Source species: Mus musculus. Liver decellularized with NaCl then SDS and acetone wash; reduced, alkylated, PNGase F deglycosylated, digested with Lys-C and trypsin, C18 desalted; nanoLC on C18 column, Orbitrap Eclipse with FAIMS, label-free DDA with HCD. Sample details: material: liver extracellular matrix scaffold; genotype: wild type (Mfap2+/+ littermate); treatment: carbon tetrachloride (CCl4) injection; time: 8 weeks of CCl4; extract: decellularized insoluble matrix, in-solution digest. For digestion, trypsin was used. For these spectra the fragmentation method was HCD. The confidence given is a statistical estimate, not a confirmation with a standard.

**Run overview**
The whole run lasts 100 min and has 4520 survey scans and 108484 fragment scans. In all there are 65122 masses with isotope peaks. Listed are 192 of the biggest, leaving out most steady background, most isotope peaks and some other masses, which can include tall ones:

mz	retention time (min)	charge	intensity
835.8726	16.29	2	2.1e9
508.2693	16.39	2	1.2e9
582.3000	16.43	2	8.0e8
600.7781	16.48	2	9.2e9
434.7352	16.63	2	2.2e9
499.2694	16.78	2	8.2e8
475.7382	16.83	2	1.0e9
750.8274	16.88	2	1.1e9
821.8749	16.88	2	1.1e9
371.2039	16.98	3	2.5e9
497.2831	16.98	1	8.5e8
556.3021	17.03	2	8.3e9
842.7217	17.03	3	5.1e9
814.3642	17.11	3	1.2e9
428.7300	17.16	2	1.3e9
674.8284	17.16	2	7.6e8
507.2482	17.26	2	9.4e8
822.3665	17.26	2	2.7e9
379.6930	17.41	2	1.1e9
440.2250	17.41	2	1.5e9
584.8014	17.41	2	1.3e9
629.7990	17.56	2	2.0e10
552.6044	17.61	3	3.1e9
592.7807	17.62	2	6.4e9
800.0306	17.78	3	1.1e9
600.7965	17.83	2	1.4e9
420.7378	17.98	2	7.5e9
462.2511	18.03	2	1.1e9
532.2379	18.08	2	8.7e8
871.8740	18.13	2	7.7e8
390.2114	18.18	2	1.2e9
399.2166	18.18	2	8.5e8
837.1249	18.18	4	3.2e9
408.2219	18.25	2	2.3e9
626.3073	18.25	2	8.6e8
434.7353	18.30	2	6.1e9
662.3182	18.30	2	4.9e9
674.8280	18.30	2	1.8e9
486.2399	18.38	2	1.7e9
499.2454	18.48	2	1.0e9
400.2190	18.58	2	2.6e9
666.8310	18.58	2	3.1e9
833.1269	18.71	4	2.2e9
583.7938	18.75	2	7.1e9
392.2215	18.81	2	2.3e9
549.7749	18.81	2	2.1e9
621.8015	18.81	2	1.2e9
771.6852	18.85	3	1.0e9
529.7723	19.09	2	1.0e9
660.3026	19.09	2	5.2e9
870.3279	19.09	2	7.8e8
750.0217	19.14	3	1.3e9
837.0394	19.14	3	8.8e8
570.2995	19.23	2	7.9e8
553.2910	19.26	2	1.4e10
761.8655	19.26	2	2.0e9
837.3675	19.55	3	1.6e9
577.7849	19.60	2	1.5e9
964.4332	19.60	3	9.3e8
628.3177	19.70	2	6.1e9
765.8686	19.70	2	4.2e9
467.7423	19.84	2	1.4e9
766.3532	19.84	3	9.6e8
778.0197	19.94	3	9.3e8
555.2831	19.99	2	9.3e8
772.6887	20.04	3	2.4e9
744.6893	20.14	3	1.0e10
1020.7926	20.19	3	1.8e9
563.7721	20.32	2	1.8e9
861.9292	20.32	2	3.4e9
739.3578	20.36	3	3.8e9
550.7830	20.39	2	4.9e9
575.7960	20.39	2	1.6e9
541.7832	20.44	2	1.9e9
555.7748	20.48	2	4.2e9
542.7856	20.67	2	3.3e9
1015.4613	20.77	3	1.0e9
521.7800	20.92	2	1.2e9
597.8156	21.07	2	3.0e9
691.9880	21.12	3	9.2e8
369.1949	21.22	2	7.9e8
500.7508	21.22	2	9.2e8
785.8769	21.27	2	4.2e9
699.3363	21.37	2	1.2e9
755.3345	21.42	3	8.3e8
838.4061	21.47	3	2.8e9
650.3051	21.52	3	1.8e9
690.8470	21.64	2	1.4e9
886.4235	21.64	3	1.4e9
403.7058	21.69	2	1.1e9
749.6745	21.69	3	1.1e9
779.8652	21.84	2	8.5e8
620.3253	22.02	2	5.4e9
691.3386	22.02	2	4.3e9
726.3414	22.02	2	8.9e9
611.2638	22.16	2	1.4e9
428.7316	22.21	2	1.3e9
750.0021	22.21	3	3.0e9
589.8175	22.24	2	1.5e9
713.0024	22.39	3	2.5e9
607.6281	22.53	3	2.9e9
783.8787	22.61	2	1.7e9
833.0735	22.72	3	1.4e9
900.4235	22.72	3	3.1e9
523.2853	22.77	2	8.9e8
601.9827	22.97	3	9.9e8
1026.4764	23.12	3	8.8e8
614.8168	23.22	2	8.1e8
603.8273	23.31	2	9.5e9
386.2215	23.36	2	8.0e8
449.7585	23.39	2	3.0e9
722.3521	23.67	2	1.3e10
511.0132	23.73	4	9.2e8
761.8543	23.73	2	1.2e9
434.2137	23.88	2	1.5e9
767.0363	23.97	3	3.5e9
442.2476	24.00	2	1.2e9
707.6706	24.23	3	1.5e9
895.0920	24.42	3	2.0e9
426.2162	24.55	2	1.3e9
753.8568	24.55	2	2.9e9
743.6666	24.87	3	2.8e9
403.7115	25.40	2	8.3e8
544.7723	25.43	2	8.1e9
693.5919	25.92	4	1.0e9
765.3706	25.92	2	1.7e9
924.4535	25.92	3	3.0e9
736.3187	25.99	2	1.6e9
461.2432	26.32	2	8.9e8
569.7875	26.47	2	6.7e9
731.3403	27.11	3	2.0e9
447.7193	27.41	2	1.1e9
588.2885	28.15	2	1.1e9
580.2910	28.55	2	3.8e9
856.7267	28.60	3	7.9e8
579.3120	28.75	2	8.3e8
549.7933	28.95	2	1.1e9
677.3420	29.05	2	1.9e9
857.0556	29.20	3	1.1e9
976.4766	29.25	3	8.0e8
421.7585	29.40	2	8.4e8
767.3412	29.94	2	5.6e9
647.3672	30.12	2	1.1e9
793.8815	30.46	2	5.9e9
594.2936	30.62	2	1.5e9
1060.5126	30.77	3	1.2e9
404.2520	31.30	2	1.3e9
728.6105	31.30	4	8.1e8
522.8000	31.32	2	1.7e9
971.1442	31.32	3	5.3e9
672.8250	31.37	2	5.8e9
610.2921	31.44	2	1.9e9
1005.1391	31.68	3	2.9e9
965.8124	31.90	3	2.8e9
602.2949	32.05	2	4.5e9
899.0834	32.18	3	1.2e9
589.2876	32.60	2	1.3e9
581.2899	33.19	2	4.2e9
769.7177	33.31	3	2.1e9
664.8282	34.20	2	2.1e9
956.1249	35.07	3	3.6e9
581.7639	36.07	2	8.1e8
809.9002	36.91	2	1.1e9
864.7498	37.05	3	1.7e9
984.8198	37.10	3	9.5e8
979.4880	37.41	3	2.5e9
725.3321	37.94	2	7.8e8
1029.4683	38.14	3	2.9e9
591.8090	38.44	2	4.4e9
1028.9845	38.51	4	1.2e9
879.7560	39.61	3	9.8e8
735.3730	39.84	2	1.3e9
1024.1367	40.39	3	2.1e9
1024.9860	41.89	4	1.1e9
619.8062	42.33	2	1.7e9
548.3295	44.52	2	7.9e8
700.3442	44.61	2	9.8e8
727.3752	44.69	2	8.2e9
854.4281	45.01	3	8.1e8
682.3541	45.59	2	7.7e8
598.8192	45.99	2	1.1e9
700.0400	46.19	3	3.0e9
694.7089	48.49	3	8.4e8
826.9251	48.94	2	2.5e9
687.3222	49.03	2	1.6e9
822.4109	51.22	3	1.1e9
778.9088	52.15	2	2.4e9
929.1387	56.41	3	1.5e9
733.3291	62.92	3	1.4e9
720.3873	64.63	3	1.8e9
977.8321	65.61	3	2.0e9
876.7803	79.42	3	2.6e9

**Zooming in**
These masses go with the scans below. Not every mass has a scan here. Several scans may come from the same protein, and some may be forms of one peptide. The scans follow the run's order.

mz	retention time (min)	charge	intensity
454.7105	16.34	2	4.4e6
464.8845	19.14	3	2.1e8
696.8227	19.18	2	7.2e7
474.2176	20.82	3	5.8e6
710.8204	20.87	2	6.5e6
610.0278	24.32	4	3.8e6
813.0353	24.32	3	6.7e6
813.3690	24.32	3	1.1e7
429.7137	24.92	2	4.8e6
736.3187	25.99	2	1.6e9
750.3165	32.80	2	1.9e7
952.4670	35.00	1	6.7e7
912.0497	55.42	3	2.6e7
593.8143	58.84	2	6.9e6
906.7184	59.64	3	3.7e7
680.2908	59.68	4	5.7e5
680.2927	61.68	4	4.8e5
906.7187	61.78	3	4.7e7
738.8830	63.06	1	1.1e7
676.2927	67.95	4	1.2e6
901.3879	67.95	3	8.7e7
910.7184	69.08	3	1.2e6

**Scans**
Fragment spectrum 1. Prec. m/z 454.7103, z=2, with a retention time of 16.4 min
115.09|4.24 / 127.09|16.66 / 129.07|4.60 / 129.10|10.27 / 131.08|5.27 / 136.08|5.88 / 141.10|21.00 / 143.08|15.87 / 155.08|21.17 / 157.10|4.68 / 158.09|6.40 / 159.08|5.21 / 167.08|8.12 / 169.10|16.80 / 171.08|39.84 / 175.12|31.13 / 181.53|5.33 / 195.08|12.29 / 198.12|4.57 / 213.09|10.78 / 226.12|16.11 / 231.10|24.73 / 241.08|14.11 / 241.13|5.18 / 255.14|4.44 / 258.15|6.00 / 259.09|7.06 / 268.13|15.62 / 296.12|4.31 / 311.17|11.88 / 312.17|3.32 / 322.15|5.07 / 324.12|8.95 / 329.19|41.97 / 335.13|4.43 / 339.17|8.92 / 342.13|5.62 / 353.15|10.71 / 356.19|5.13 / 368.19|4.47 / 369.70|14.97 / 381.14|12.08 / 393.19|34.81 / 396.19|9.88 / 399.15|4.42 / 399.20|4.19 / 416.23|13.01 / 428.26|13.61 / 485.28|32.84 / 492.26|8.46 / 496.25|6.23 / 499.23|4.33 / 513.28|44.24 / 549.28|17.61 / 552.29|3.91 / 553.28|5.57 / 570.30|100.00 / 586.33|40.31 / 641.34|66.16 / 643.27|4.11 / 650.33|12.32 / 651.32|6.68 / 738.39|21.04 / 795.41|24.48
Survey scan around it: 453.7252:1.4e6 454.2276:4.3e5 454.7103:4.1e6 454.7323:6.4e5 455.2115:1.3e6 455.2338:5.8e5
Candidate sequences: {"EETGVAM(ox)R": 0.99}
Assigned peaks: 329.19 = y3-CH4SO | 586.33 = y6-CH4SO | 393.19 = y3 | 485.28 = y5-CH4SO | 175.12 = y1 | 231.10 = a2 | 549.28 = y5 | 241.08 = b2-H2O | 428.26 = y4-CH4SO | 650.33 = y6 | 492.26 = y4 | 259.09 = b2 | 158.09 = y1-NH3 | 342.13 = b3-H2O | 322.15 = y2 | 399.15 = b4-H2O

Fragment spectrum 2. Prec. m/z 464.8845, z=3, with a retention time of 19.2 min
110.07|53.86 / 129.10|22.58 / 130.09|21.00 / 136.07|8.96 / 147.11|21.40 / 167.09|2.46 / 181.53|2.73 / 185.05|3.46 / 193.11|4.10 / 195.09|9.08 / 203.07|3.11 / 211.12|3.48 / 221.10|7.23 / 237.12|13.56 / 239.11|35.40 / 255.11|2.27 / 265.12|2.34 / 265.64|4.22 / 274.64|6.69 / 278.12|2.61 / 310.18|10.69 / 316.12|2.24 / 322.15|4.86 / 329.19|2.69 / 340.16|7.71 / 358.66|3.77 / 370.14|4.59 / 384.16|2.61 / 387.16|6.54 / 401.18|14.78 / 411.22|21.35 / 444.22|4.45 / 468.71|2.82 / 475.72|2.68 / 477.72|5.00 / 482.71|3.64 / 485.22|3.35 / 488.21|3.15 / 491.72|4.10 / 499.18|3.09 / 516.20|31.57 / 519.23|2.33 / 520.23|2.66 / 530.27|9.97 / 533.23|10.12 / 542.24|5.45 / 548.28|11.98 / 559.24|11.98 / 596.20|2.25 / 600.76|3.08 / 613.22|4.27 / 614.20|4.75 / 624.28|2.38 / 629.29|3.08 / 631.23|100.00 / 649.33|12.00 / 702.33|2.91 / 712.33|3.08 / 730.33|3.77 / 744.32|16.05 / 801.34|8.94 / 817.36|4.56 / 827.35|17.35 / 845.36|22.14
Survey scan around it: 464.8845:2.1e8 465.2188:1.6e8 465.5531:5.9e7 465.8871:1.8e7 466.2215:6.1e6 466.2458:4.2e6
Candidate sequences: {"DDREDITHTYK": 0.98}
Assigned peaks: 631.23 = b5 | 110.07 = immonium H | 239.11 = TH internal | 516.20 = b4 | 129.10 = y1-H2O | 845.36 = b7 | 147.11 = y1 | 411.22 = y3 | 130.09 = y1-NH3 | 827.35 = b7-H2O | 744.32 = b6 | 401.18 = DRE internal | 237.12 = TY-CO internal | 649.33 = y5 | 548.28 = y4 | 310.18 = y2 | 533.23 = b9-H2O++ | 530.27 = y4-H2O | 136.07 = immonium Y | 340.16 = THT internal | 221.10 = TH-H2O internal | 274.64 = y4++ | 387.16 = b3 | 542.24 = b9++ | 322.15 = THT-H2O internal | 614.20 = b5-NH3 | 370.14 = b3-NH3 | 817.36 = a7 | 613.22 = b5-H2O | 265.64 = y4-H2O++ | 491.72 = b8++ | 482.71 = b8-H2O++ | 211.12 = TH-CO internal | 488.21 = a4 | 203.07 = a2 | 265.12 = TY internal | 316.12 = b5++

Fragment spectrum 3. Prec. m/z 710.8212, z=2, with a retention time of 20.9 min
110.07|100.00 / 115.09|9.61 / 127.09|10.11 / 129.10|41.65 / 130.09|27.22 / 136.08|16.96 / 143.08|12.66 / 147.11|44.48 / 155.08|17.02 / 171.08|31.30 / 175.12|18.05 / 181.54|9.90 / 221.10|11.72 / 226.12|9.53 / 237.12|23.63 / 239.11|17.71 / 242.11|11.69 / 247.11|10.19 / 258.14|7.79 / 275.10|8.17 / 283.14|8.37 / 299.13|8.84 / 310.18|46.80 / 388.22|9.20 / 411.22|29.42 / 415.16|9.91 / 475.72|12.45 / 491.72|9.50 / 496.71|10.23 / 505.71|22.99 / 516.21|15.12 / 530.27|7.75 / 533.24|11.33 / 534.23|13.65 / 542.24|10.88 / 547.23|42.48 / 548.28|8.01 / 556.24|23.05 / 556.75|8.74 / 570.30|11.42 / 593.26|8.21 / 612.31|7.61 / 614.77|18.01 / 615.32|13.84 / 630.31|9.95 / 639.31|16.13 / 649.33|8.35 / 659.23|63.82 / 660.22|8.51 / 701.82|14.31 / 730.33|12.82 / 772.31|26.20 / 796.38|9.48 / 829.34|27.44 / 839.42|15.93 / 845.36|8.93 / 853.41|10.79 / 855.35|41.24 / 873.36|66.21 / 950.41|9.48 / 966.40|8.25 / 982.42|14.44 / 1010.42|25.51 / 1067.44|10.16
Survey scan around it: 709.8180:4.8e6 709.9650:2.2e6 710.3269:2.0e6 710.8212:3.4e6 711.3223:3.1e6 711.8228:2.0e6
Compared with scan 2, the neutral mass is about 28.00 Da heavier. Recurring here: that scan's y1, y2, y3, y4 and y5. Shifted by that mass, divided by the ion's charge: scan 2's b3 to 415.16, b5 to 659.23, b6 to 772.31, b7 to 873.36, b8++ to 505.71.
Candidate sequences: {"(fo)-DDREDITHTYK": 0.85}
Assigned peaks: 110.07 = immonium H | 873.36 = b7 | 659.23 = b5 | 310.18 = y2 | 147.11 = y1 | 547.23 = b9-H2O++ | 129.10 = y1-H2O | 855.35 = b7-H2O | 411.22 = y3 | 130.09 = y1-NH3 | 772.31 = b6 | 1010.42 = b8 | 556.24 = b9++ | 505.71 = b8++ | 239.11 = TH internal | 136.08 = immonium Y | 639.31 = y10++ | 516.21 = DRED internal | 701.82 = precursor-H2O++ | 221.10 = TH-H2O internal | 496.71 = b8-H2O++ | 630.31 = y10-H2O++ | 415.16 = b3 | 845.36 = a7 | 649.33 = y5 | 548.28 = y4 | 530.27 = y4-H2O

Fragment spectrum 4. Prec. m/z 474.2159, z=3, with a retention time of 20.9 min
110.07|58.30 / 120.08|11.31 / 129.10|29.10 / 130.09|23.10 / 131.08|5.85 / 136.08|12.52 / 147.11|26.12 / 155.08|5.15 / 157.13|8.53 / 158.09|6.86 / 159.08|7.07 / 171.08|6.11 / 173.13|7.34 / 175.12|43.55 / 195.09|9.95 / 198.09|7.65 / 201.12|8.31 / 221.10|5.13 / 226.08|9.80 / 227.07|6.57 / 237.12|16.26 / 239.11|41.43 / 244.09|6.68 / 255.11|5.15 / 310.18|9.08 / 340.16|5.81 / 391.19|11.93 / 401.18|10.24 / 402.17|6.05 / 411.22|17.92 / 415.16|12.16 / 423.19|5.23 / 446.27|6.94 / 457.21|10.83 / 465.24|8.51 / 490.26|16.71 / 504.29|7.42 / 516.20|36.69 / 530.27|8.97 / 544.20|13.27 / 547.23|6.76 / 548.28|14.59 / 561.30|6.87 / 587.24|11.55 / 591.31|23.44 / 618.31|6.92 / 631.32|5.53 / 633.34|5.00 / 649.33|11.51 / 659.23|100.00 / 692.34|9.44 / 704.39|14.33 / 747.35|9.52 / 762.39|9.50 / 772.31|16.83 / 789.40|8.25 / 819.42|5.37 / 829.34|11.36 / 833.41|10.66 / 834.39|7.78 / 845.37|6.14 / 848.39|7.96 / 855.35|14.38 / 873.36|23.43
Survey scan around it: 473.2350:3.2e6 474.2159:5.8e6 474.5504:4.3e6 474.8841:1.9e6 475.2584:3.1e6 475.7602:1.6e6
Same neutral mass as scan 3, at another charge and at about the same time. Shared peaks include scan 3's b5, b6, b7, y1, y2, y3, y4 and y5.
Candidate sequences: {"(fo)-DDREDITHTYK": 0.80}
Assigned peaks: 659.23 = b5 | 110.07 = immonium H | 239.11 = TH internal | 516.20 = a4 | 129.10 = y1-H2O | 147.11 = y1 | 873.36 = b7 | 130.09 = y1-NH3 | 411.22 = y3 | 772.31 = b6 | 548.28 = y4 | 855.35 = b7-H2O | 544.20 = b4 | 136.08 = immonium Y | 415.16 = b3 | 649.33 = y5 | 401.18 = DRE internal | 310.18 = y2 | 530.27 = y4-H2O | 547.23 = b9-H2O++ | 402.17 = HTY internal | 340.16 = THT internal | 631.32 = y5-H2O | 221.10 = TH-H2O internal

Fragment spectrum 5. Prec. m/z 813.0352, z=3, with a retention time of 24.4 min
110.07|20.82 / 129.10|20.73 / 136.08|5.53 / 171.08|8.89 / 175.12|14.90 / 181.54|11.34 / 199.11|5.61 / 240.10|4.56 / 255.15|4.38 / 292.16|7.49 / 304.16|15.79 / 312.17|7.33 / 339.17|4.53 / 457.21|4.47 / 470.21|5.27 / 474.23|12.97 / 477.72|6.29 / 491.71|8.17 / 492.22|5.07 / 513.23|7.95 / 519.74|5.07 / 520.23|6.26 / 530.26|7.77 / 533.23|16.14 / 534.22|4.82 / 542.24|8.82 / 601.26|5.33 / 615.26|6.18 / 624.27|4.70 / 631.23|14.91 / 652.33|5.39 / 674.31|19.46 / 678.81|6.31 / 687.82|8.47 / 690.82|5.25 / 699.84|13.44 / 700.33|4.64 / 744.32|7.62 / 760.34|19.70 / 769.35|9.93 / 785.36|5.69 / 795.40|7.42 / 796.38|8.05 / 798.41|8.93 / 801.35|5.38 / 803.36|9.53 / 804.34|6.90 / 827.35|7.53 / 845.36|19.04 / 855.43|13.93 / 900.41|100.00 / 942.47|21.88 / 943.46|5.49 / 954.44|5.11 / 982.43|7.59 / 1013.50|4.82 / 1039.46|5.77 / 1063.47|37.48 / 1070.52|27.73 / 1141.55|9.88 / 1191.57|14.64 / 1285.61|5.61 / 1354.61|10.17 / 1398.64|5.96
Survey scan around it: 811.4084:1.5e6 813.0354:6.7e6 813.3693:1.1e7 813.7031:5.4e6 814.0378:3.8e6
Relative to scan 2, the neutral mass is about 1044.45 Da heavier. Shared peaks include that scan's b5, b6, b7, b8++ and b9++. Moved by the same mass: that scan's y1 to 1191.57 (y10 here), y2 to 1354.61 (y11 here).
Candidate sequences: {"DDREDITHTYKYPEGSPEER": 0.99}
Assigned peaks: 900.41 = y8 | 1063.47 = y9 | 110.07 = immonium H | 760.34 = b12-H2O++ | 674.31 = y6 | 845.36 = b7 | 533.23 = b9-H2O++ | 304.16 = y2 | 631.23 = b5 | 175.12 = y1 | 1191.57 = y10 | 1354.61 = y11 | 769.35 = b12++ | 803.36 = y7 | 542.24 = b9++ | 687.82 = b11++ | 491.71 = b8++ | 513.23 = y4-NH3 | 530.26 = y4 | 744.32 = b6 | 982.43 = b8 | 827.35 = b7-H2O | 678.81 = b11-H2O++ | 615.26 = b10-NH3++ | 785.36 = y7-H2O | 136.08 = immonium Y | 954.44 = b16++

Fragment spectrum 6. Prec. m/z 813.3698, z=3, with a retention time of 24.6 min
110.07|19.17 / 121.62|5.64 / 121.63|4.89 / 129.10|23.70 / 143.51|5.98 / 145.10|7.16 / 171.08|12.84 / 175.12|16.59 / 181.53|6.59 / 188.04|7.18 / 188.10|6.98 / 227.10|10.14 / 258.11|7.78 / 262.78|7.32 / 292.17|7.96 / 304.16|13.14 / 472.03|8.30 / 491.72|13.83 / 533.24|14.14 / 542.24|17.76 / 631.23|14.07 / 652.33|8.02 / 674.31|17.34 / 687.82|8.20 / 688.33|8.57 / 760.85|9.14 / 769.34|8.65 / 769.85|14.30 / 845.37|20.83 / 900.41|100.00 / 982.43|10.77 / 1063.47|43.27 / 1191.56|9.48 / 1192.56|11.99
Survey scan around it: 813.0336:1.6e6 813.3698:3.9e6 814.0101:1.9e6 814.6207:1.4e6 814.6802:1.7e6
Candidate sequences: {"DDREDITHTYKYPEGSPEER at M+1": 0.99}
Assigned peaks: 900.41 = y8 | 1063.47 = y9 | 845.37 = b7 | 110.07 = immonium H | 542.24 = b9++ | 674.31 = y6 | 175.12 = y1 | 533.24 = b9-H2O++ | 631.23 = b5 | 491.72 = b8++ | 304.16 = y2 | 1192.56 = y10 M+1 | 982.43 = b8 | 227.10 = PE internal | 1191.56 = y10 | 769.34 = b12++ | 688.33 = b11++ M+1 | 687.82 = b11++ | 292.17 = YK internal

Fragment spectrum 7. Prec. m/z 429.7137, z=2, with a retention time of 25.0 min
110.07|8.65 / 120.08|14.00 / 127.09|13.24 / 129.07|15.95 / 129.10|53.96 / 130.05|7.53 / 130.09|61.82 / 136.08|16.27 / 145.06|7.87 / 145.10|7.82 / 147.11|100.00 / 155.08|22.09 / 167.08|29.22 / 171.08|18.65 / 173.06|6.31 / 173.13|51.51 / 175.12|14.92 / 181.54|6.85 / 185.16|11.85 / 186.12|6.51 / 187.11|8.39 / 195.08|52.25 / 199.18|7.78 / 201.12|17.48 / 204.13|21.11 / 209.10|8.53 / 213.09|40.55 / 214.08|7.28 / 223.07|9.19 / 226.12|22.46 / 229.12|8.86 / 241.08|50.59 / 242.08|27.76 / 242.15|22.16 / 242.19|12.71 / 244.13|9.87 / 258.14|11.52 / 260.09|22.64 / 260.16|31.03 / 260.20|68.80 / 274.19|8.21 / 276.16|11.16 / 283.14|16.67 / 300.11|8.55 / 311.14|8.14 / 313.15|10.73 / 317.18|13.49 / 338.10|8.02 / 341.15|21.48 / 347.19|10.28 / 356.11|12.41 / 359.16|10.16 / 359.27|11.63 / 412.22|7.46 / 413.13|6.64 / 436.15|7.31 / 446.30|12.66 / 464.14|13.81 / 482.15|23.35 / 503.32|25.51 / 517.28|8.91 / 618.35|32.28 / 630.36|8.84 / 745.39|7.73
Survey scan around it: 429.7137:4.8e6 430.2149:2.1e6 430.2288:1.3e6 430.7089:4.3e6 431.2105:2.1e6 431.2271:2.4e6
Candidate sequences: {"(pyro)-QEDGSVLK": 0.99}
Assigned peaks: 147.11 = y1 | 260.20 = y2 | 130.09 = y1-NH3 | 129.10 = y1-H2O | 241.08 = b2 | 213.09 = a2 | 618.35 = y6 | 242.08 = DGS-H2O internal | 503.32 = y5 | 482.15 = b5-H2O | 260.09 = DGS internal | 226.12 = GSV-H2O internal | 242.19 = y2-H2O | 446.30 = y4 | 356.11 = b3 | 359.27 = y3 | 359.16 = DGSV internal | 244.13 = GSV internal | 223.07 = b2-H2O | 338.10 = b3-H2O | 413.13 = b4

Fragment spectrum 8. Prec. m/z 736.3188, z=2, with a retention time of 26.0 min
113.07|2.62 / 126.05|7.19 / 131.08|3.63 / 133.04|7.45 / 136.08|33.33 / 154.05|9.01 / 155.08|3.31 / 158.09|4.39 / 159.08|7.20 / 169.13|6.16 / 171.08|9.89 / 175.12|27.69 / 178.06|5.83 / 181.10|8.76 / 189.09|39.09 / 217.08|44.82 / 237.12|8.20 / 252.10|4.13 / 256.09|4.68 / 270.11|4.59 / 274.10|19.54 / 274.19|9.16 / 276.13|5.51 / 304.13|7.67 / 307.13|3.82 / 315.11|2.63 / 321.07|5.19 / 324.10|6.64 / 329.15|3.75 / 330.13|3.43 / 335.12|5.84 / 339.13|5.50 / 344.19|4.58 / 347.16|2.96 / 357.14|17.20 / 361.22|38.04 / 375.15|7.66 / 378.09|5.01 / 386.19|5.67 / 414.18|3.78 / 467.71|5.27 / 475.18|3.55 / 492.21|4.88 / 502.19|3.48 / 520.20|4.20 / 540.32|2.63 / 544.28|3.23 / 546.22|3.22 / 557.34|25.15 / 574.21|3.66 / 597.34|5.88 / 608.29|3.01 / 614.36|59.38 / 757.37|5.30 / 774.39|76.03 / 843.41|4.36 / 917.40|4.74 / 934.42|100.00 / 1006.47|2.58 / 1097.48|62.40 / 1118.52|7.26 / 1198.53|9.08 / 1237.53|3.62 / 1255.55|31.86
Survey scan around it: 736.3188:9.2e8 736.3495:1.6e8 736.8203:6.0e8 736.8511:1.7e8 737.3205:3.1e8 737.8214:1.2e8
Candidate sequences: {"SEGTYC(cam)C(cam)GPVSVR": 0.99}
Assigned peaks: 934.42 = y8 | 774.39 = y7 | 1097.48 = y9 | 614.36 = y6 | 217.08 = b2 | 189.09 = a2 | 361.22 = y3 | 136.08 = immonium Y | 1255.55 = y11 | 175.12 = y1 | 557.34 = y5 | 274.10 = b3 | 357.14 = b4-H2O | 274.19 = y2 | 1198.53 = y10 | 375.15 = b4 | 133.04 = immonium C(cam) | 159.08 = GT internal | 324.10 = YC(cam) internal | 597.34 = y6-NH3 | 757.37 = y7-NH3 | 467.71 = y8++ | 321.07 = C(cam)C(cam) internal | 378.09 = C(cam)C(cam)G internal | 917.40 = y8-NH3 | 256.09 = b3-H2O | 344.19 = y3-NH3 | 158.09 = y1-NH3 | 520.20 = b5-H2O | 414.18 = C(cam)GPV internal | 131.08 = GT-CO internal | 1237.53 = y11-H2O | 155.08 = GP internal | 347.16 = a4 | 540.32 = y5-NH3 | 315.11 = C(cam)GP internal

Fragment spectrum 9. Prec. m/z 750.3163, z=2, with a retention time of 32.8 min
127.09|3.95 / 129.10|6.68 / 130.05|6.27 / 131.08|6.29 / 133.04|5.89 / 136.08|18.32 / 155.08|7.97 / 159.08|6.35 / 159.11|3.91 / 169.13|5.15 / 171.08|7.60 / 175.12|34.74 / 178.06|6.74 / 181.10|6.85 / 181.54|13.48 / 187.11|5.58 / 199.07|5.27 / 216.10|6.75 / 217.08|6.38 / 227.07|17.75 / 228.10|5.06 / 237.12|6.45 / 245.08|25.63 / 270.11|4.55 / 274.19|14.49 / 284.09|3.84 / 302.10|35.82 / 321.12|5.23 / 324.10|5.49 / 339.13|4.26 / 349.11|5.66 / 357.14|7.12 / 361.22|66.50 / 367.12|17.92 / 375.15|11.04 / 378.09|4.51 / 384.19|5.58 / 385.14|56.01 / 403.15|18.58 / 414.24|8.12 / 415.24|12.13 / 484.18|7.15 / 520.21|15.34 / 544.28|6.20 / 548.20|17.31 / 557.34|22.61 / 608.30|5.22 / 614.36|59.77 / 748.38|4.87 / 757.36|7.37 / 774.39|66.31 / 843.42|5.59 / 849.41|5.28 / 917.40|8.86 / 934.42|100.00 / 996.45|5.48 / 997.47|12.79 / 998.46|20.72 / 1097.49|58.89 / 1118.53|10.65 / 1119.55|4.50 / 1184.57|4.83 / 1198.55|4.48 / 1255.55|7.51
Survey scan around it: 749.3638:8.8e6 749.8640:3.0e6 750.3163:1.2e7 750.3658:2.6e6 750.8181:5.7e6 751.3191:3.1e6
Against scan 8, this peptide measures about 27.99 Da heavier. Recurring here: scan 8's y3, y5, y6, y7, y8, y9, y10 and y11. Shifted by that mass: that scan's b2 to 245.08, b3 to 302.10, b4 to 403.15.
Candidate sequences: {"(fo)-SEGTYC(cam)C(cam)GPVSVR": 0.85}
Assigned peaks: 934.42 = y8 | 361.22 = y3 | 774.39 = y7 | 614.36 = y6 | 1097.49 = y9 | 385.14 = b4-H2O | 302.10 = b3 | 175.12 = y1 | 245.08 = b2 | 557.34 = y5 | 403.15 = b4 | 136.08 = immonium Y | 227.07 = b2-H2O | 548.20 = b5-H2O | 274.19 = y2 | 375.15 = a4 | 917.40 = y8-NH3 | 155.08 = GP internal | 1255.55 = y11 | 757.36 = y7-NH3 | 217.08 = a2 | 159.08 = GT internal | 131.08 = GT-CO internal | 133.04 = immonium C(cam) | 187.11 = VS internal | 324.10 = YC(cam) internal | 378.09 = C(cam)C(cam)G internal | 1198.55 = y10 | 127.09 = GP-CO internal | 159.11 = VS-CO internal | 284.09 = b3-H2O

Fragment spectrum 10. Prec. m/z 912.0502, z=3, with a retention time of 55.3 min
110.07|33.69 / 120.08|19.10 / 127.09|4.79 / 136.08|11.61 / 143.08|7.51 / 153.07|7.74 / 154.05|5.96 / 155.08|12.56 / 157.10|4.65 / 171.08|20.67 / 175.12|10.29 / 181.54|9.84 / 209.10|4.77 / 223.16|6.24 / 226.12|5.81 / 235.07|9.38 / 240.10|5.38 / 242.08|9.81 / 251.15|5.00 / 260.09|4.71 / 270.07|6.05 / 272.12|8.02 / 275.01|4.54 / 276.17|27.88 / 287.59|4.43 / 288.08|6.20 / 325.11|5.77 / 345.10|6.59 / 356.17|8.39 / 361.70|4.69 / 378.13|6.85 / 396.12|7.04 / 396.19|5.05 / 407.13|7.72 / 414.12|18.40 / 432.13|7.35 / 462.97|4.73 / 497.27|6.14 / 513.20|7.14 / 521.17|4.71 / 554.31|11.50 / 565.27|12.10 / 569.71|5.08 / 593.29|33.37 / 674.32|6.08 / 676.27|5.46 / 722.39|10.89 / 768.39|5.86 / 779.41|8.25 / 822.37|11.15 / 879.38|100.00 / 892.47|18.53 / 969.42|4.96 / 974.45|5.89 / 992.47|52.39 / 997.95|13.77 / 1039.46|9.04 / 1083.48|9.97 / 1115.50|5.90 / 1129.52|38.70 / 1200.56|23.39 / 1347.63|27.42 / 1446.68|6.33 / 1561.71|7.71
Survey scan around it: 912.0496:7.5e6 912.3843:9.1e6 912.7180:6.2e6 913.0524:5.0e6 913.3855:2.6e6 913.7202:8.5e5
Candidate sequences: {"VGDSM(ox)SM(ox)GNDFDVFAHIGNDTSETR": 0.99}
Assigned peaks: 879.38 = y8 | 992.47 = y9 | 1129.52 = y10 | 110.07 = immonium H | 593.29 = y5 | 276.17 = y2 | 1347.63 = y12 | 1200.56 = y11 | 120.08 = immonium F | 997.95 = y18++ | 565.27 = y10++ | 175.12 = y1 | 242.08 = GDS-H2O internal | 235.07 = SM(ox) internal | 356.17 = FAH internal | 272.12 = b3 | 407.13 = GDSM(ox) internal | 378.13 = DFD internal | 223.16 = HI-CO internal | 674.32 = y12++ | 974.45 = y9-H2O | 676.27 = b7-CH4SO | 251.15 = HI internal | 209.10 = AH internal | 260.09 = GDS internal | 157.10 = b2

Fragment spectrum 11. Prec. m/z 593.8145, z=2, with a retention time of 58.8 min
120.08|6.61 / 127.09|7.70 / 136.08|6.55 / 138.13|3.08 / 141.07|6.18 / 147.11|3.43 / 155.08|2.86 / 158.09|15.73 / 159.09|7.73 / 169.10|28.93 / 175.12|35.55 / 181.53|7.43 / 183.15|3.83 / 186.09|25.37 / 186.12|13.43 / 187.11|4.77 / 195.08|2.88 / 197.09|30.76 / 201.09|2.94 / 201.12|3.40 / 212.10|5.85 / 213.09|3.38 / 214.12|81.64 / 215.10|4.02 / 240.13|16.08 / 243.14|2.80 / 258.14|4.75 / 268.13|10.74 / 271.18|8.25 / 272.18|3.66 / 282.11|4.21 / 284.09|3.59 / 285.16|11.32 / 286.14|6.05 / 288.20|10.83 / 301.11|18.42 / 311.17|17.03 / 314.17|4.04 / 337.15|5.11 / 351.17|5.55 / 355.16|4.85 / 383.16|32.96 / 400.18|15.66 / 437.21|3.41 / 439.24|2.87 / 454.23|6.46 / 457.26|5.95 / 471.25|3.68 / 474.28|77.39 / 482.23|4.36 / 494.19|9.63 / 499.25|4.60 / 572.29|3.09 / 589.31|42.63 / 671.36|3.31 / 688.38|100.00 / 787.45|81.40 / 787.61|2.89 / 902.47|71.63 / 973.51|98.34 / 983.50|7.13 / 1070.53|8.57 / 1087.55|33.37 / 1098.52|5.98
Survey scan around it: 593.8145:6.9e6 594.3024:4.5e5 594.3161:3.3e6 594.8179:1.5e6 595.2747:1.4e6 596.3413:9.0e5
Candidate sequences: {"VNADVVDWIR": 0.99}
Assigned peaks: 688.38 = y5 | 973.51 = y8 | 214.12 = b2 | 787.45 = y6 | 474.28 = y3 | 902.47 = y7 | 589.31 = y4 | 175.12 = y1 | 1087.55 = y9 | 383.16 = b4-NH3 | 197.09 = b2-NH3 | 186.09 = NA internal | 301.11 = NAD internal | 158.09 = y1-NH3 | 400.18 = b4 | 186.12 = a2 | 285.16 = b3 | 288.20 = y2 | 268.13 = b3-NH3 | 1070.53 = y9-NH3 | 271.18 = y2-NH3 | 159.09 = immonium W | 286.14 = ADV internal | 457.26 = y3-NH3 | 187.11 = DV-CO internal | 499.25 = b5 | 482.23 = b5-NH3 | 314.17 = DVV internal | 215.10 = DV internal | 471.25 = a5 | 671.36 = y5-NH3 | 572.29 = y4-NH3

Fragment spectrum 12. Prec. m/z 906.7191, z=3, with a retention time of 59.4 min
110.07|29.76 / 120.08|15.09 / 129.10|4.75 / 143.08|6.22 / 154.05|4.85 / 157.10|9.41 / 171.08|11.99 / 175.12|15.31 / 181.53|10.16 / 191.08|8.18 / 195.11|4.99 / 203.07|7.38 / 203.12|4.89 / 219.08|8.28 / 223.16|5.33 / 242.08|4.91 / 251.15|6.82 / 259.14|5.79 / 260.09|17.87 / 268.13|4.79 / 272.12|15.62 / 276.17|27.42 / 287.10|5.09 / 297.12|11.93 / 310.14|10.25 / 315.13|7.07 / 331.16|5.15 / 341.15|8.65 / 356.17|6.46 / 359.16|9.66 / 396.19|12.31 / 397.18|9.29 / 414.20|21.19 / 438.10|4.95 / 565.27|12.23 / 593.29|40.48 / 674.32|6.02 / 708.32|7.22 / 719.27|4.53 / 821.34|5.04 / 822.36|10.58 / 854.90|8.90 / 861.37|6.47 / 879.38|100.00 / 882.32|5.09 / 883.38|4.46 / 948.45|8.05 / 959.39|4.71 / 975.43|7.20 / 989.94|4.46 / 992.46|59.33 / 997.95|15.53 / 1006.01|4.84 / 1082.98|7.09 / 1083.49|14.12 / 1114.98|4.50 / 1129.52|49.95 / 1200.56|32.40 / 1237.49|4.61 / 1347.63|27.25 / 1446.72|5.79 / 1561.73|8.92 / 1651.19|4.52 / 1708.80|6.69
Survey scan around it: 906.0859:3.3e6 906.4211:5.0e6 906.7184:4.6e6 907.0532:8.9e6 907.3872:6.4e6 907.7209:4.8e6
Compared with scan 10, this peptide measures about 15.99 Da lighter. The peaks in common include that scan's y8, y9, y10, y10++, y11, y12, y12++ and y18++.
Candidate sequences: {"VGDSMSM(ox)GNDFDVFAHIGNDTSETR": 0.95}
Assigned peaks: 879.38 = y8 | 992.46 = y9 | 1129.52 = y10 | 593.29 = y5 | 1200.56 = y11 | 110.07 = immonium H | 276.17 = y2 | 1347.63 = y12 | 260.09 = GDS internal | 272.12 = b3 | 997.95 = y18++ | 175.12 = y1 | 120.08 = immonium F | 1083.49 = y20-CH4SO++ M+1 | 565.27 = y10++ | 822.36 = y7 | 359.16 = b4 | 157.10 = b2 | 1561.73 = y14 | 854.90 = y15++ | 341.15 = b4-H2O | 219.08 = SM internal | 191.08 = SM-CO internal | 203.07 = DS internal | 708.32 = y6 | 975.43 = y9-NH3 | 1082.98 = y20-CH4SO++ | 251.15 = HI internal | 1708.80 = y15 | 861.37 = y8-H2O | 356.17 = FAH internal | 674.32 = y12++ | 259.14 = y2-NH3 | 223.16 = HI-CO internal | 331.16 = a4 | 287.10 = GND internal | 242.08 = GDS-H2O internal | 129.10 = a2 | 1114.98 = y20++

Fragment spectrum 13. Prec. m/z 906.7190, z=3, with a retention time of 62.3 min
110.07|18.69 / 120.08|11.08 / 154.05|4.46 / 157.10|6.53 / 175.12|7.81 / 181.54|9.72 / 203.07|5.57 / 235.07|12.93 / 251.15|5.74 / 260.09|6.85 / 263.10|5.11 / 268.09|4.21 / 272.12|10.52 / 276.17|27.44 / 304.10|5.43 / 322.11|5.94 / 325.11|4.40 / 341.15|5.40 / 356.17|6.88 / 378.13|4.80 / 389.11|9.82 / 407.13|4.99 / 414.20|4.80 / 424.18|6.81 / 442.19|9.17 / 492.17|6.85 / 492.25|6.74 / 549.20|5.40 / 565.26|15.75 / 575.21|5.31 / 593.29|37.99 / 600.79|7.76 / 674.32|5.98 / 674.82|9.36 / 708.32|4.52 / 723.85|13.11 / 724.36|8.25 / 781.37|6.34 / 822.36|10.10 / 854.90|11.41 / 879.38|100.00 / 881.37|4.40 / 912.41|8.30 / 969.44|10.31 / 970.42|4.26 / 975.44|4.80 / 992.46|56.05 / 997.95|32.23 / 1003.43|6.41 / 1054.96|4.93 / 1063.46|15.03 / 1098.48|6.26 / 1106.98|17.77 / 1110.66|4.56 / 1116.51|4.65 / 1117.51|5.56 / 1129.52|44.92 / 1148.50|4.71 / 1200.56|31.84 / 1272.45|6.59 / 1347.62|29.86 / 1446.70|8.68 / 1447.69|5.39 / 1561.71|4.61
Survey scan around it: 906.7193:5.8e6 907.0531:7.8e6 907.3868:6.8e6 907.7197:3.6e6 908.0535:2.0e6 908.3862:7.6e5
Same precursor as scan 12, but 3 min later. A modification may sit on another residue here, which would move the fragments between the two sites. The peaks in common include that scan's y10, y10++, y11, y12, y12++, y14, y15++ and y18++.
Candidate sequences: {"VGDSM(ox)SMGNDFDVFAHIGNDTSETR": 0.99}
Assigned peaks: 879.38 = y8 | 992.46 = y9 | 1129.52 = y10 | 593.29 = y5 | 997.95 = y18++ | 1200.56 = y11 | 1347.62 = y12 | 276.17 = y2 | 110.07 = immonium H | 1106.98 = y20++ | 565.26 = y10++ | 1063.46 = y19++ | 723.85 = y13++ | 235.07 = SM(ox) internal | 854.90 = y15++ | 120.08 = immonium F | 272.12 = b3 | 969.44 = y17++ | 822.36 = y7 | 674.82 = y12++ M+1 | 442.19 = b5-CH4SO | 1446.70 = y13 | 912.41 = y16++ | 175.12 = y1 | 600.79 = y11++ | 356.17 = FAH internal | 260.09 = GDS internal | 492.17 = NDFD internal | 492.25 = y4 | 1272.45 = b12 | 157.10 = b2 | 781.37 = y14++ | 1098.48 = y20-NH3++ | 674.32 = y12++ | 322.11 = SM(ox)S internal | 251.15 = HI internal | 203.07 = DS internal | 304.10 = SM(ox)S-H2O internal | 341.15 = b4-H2O | 575.21 = b6-H2O | 263.10 = DF internal | 1054.96 = y19-NH3++ | 975.44 = y9-NH3 | 378.13 = DFD internal | 1561.71 = y14 | 708.32 = y6

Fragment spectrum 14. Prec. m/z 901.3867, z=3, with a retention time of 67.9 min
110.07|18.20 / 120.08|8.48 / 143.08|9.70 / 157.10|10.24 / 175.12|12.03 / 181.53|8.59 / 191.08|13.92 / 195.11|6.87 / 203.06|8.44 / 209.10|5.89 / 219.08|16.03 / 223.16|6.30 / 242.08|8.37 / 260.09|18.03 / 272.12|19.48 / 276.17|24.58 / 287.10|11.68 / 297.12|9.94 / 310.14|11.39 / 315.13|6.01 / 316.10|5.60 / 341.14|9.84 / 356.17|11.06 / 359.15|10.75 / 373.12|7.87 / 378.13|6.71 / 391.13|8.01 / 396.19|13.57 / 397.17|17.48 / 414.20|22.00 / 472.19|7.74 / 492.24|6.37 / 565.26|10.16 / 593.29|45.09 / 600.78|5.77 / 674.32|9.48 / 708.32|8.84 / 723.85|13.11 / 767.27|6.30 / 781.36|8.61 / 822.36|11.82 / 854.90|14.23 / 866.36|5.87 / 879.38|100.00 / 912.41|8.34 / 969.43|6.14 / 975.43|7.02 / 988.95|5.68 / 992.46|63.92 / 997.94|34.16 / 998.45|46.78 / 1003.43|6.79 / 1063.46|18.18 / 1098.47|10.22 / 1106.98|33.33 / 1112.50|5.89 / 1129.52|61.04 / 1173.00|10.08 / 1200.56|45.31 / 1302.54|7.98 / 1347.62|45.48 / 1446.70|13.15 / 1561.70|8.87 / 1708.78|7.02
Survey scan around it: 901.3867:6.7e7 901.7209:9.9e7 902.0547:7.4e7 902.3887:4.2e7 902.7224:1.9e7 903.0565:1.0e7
Against scan 13, the neutral mass is about 16.00 Da lighter. The peaks in common include scan 13's y13++, y14++, y15++, y16++, y17++, y18++, y19++ and y20++.
Candidate sequences: {"VGDSMSMGNDFDVFAHIGNDTSETR": 0.99}
Assigned peaks: 879.38 = y8 | 992.46 = y9 | 1129.52 = y10 | 998.45 = y18++ M+1 | 1347.62 = y12 | 1200.56 = y11 | 593.29 = y5 | 997.94 = y18++ | 1106.98 = y20++ | 276.17 = y2 | 272.12 = b3 | 110.07 = immonium H | 1063.46 = y19++ | 260.09 = GDS internal | 219.08 = SM internal | 854.90 = y15++ | 191.08 = SM-CO internal | 1446.70 = y13 | 723.85 = y13++ | 175.12 = y1 | 822.36 = y7 | 287.10 = GND internal | 356.17 = FAH internal | 359.15 = b4 | 157.10 = b2 | 1098.47 = y20-NH3++ | 565.26 = y10++ | 341.14 = b4-H2O | 674.32 = y12++ | 708.32 = y6 | 781.36 = y14++ | 120.08 = immonium F | 203.06 = DS internal | 242.08 = GDS-H2O internal | 912.41 = y16++ | 391.13 = GDSM internal | 472.19 = b5-H2O | 975.43 = y9-NH3 | 1708.78 = y15 | 378.13 = DFD internal | 492.24 = y4 | 969.43 = y17++ | 209.10 = AH internal | 1112.50 = y10-NH3 | 600.78 = y11++ | 988.95 = y18-H2O++

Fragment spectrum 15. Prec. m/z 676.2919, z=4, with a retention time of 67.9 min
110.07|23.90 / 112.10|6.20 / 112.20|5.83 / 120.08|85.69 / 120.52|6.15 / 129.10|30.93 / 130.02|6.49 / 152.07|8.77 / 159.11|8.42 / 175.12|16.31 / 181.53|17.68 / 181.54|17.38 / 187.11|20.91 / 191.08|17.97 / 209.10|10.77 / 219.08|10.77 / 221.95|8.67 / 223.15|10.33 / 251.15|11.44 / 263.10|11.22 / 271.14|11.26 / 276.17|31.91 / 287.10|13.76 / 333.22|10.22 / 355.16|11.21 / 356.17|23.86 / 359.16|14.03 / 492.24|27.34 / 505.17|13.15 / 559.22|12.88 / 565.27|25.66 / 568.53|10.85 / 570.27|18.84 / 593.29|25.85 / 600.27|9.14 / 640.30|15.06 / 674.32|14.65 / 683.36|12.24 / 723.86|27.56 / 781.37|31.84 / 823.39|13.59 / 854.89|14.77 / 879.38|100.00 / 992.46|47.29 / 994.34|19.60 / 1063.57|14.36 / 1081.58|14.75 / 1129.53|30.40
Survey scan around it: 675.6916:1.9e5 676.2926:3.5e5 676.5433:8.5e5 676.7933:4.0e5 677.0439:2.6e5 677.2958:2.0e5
The same neutral mass as scan 14, in a different charge state and at about the same time. The peaks in common include scan 14's y8, y9, y10, y10++, y12++, y13++, y14++ and y15++.
Candidate sequences: {"VGDSMSMGNDFDVFAHIGNDTSETR": 0.99}
Assigned peaks: 879.38 = y8 | 120.08 = immonium F | 992.46 = y9 | 276.17 = y2 | 781.37 = y14++ | 129.10 = a2 | 1129.53 = y10 | 723.86 = y13++ | 492.24 = y4 | 593.29 = y5 | 565.27 = y10++ | 110.07 = immonium H | 356.17 = FAH internal | 570.27 = y15+++ | 191.08 = SM-CO internal | 175.12 = y1 | 854.89 = y15++ | 674.32 = y12++ | 359.16 = b4 | 559.22 = b6-H2O | 251.15 = HI internal | 263.10 = DF internal | 209.10 = AH internal | 219.08 = SM internal | 223.15 = HI-CO internal

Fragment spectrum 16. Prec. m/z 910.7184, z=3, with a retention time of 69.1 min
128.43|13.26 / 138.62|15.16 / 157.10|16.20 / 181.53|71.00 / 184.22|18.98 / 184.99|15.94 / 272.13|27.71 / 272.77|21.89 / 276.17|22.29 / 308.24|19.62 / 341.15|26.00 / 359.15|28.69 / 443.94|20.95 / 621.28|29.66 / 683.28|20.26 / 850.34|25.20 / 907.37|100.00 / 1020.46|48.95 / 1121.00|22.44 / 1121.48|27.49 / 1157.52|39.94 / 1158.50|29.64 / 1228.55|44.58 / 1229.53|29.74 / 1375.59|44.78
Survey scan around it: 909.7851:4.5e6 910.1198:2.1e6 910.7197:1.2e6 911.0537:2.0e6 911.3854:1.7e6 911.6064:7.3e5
Candidate sequences: {"VGDSMSMGNDFDVFAHIGNDTS(fo)ETR": 0.30, "VGDSMSMGNDFDVFAHIGNDT(fo)SETR": 0.05}
The fragments leave the site open.
Assigned peaks (best match): 907.37 = y8 | 1020.46 = y9 | 1228.55 = y11 | 1157.52 = y10 | 621.28 = y5 | 359.15 = b4 | 272.13 = b3 | 341.15 = b4-H2O | 850.34 = y7 | 1121.00 = y20++ | 276.17 = y2 | 157.10 = b2

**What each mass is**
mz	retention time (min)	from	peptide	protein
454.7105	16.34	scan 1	EETGVAM(ox)R	Tgm2
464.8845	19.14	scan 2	DDREDITHTYK	Tgm2
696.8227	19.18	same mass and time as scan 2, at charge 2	DDREDITHTYK	Tgm2
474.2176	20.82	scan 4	(fo)-DDREDITHTYK (uncertain)	Tgm2, if the peptide is right
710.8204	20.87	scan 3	(fo)-DDREDITHTYK	Tgm2
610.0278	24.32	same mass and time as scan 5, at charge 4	DDREDITHTYKYPEGSPEER	Tgm2
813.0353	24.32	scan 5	DDREDITHTYKYPEGSPEER	Tgm2
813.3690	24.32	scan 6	DDREDITHTYKYPEGSPEER at M+1	Tgm2
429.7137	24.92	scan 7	(pyro)-QEDGSVLK	Tgm2
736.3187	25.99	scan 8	SEGTYC(cam)C(cam)GPVSVR	Tgm2
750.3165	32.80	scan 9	(fo)-SEGTYC(cam)C(cam)GPVSVR	Tgm2
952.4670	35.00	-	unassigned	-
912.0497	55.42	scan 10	VGDSM(ox)SM(ox)GNDFDVFAHIGNDTSETR	Tgm2
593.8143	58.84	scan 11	VNADVVDWIR	Tgm2
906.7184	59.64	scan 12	VGDSMSM(ox)GNDFDVFAHIGNDTSETR	Tgm2
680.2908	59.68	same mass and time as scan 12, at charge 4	VGDSMSM(ox)GNDFDVFAHIGNDTSETR	Tgm2
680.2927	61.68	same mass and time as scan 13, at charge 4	VGDSM(ox)SMGNDFDVFAHIGNDTSETR	Tgm2
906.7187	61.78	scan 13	VGDSM(ox)SMGNDFDVFAHIGNDTSETR	Tgm2
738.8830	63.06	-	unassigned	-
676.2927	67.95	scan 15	VGDSMSMGNDFDVFAHIGNDTSETR	Tgm2
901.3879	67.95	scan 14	VGDSMSMGNDFDVFAHIGNDTSETR	Tgm2
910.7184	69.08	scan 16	VGDSMSMGNDFDVFAHIGNDTS(fo)ETR (only a guess)	Tgm2, if the peptide is right

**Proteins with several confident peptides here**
- Scans 1, 2, 3, 5, 6, 7, 8, 9, 10, 11, 12, 13, 14 and 15: 7 peptides of Protein-glutamine gamma-glutamyltransferase 2 (Tgm2, P21981). These scans cover residues 365-377, 397-414, 434-453, 469-476 and 479-503 of its 686 residues. Scans 4 and 16 may belong here too.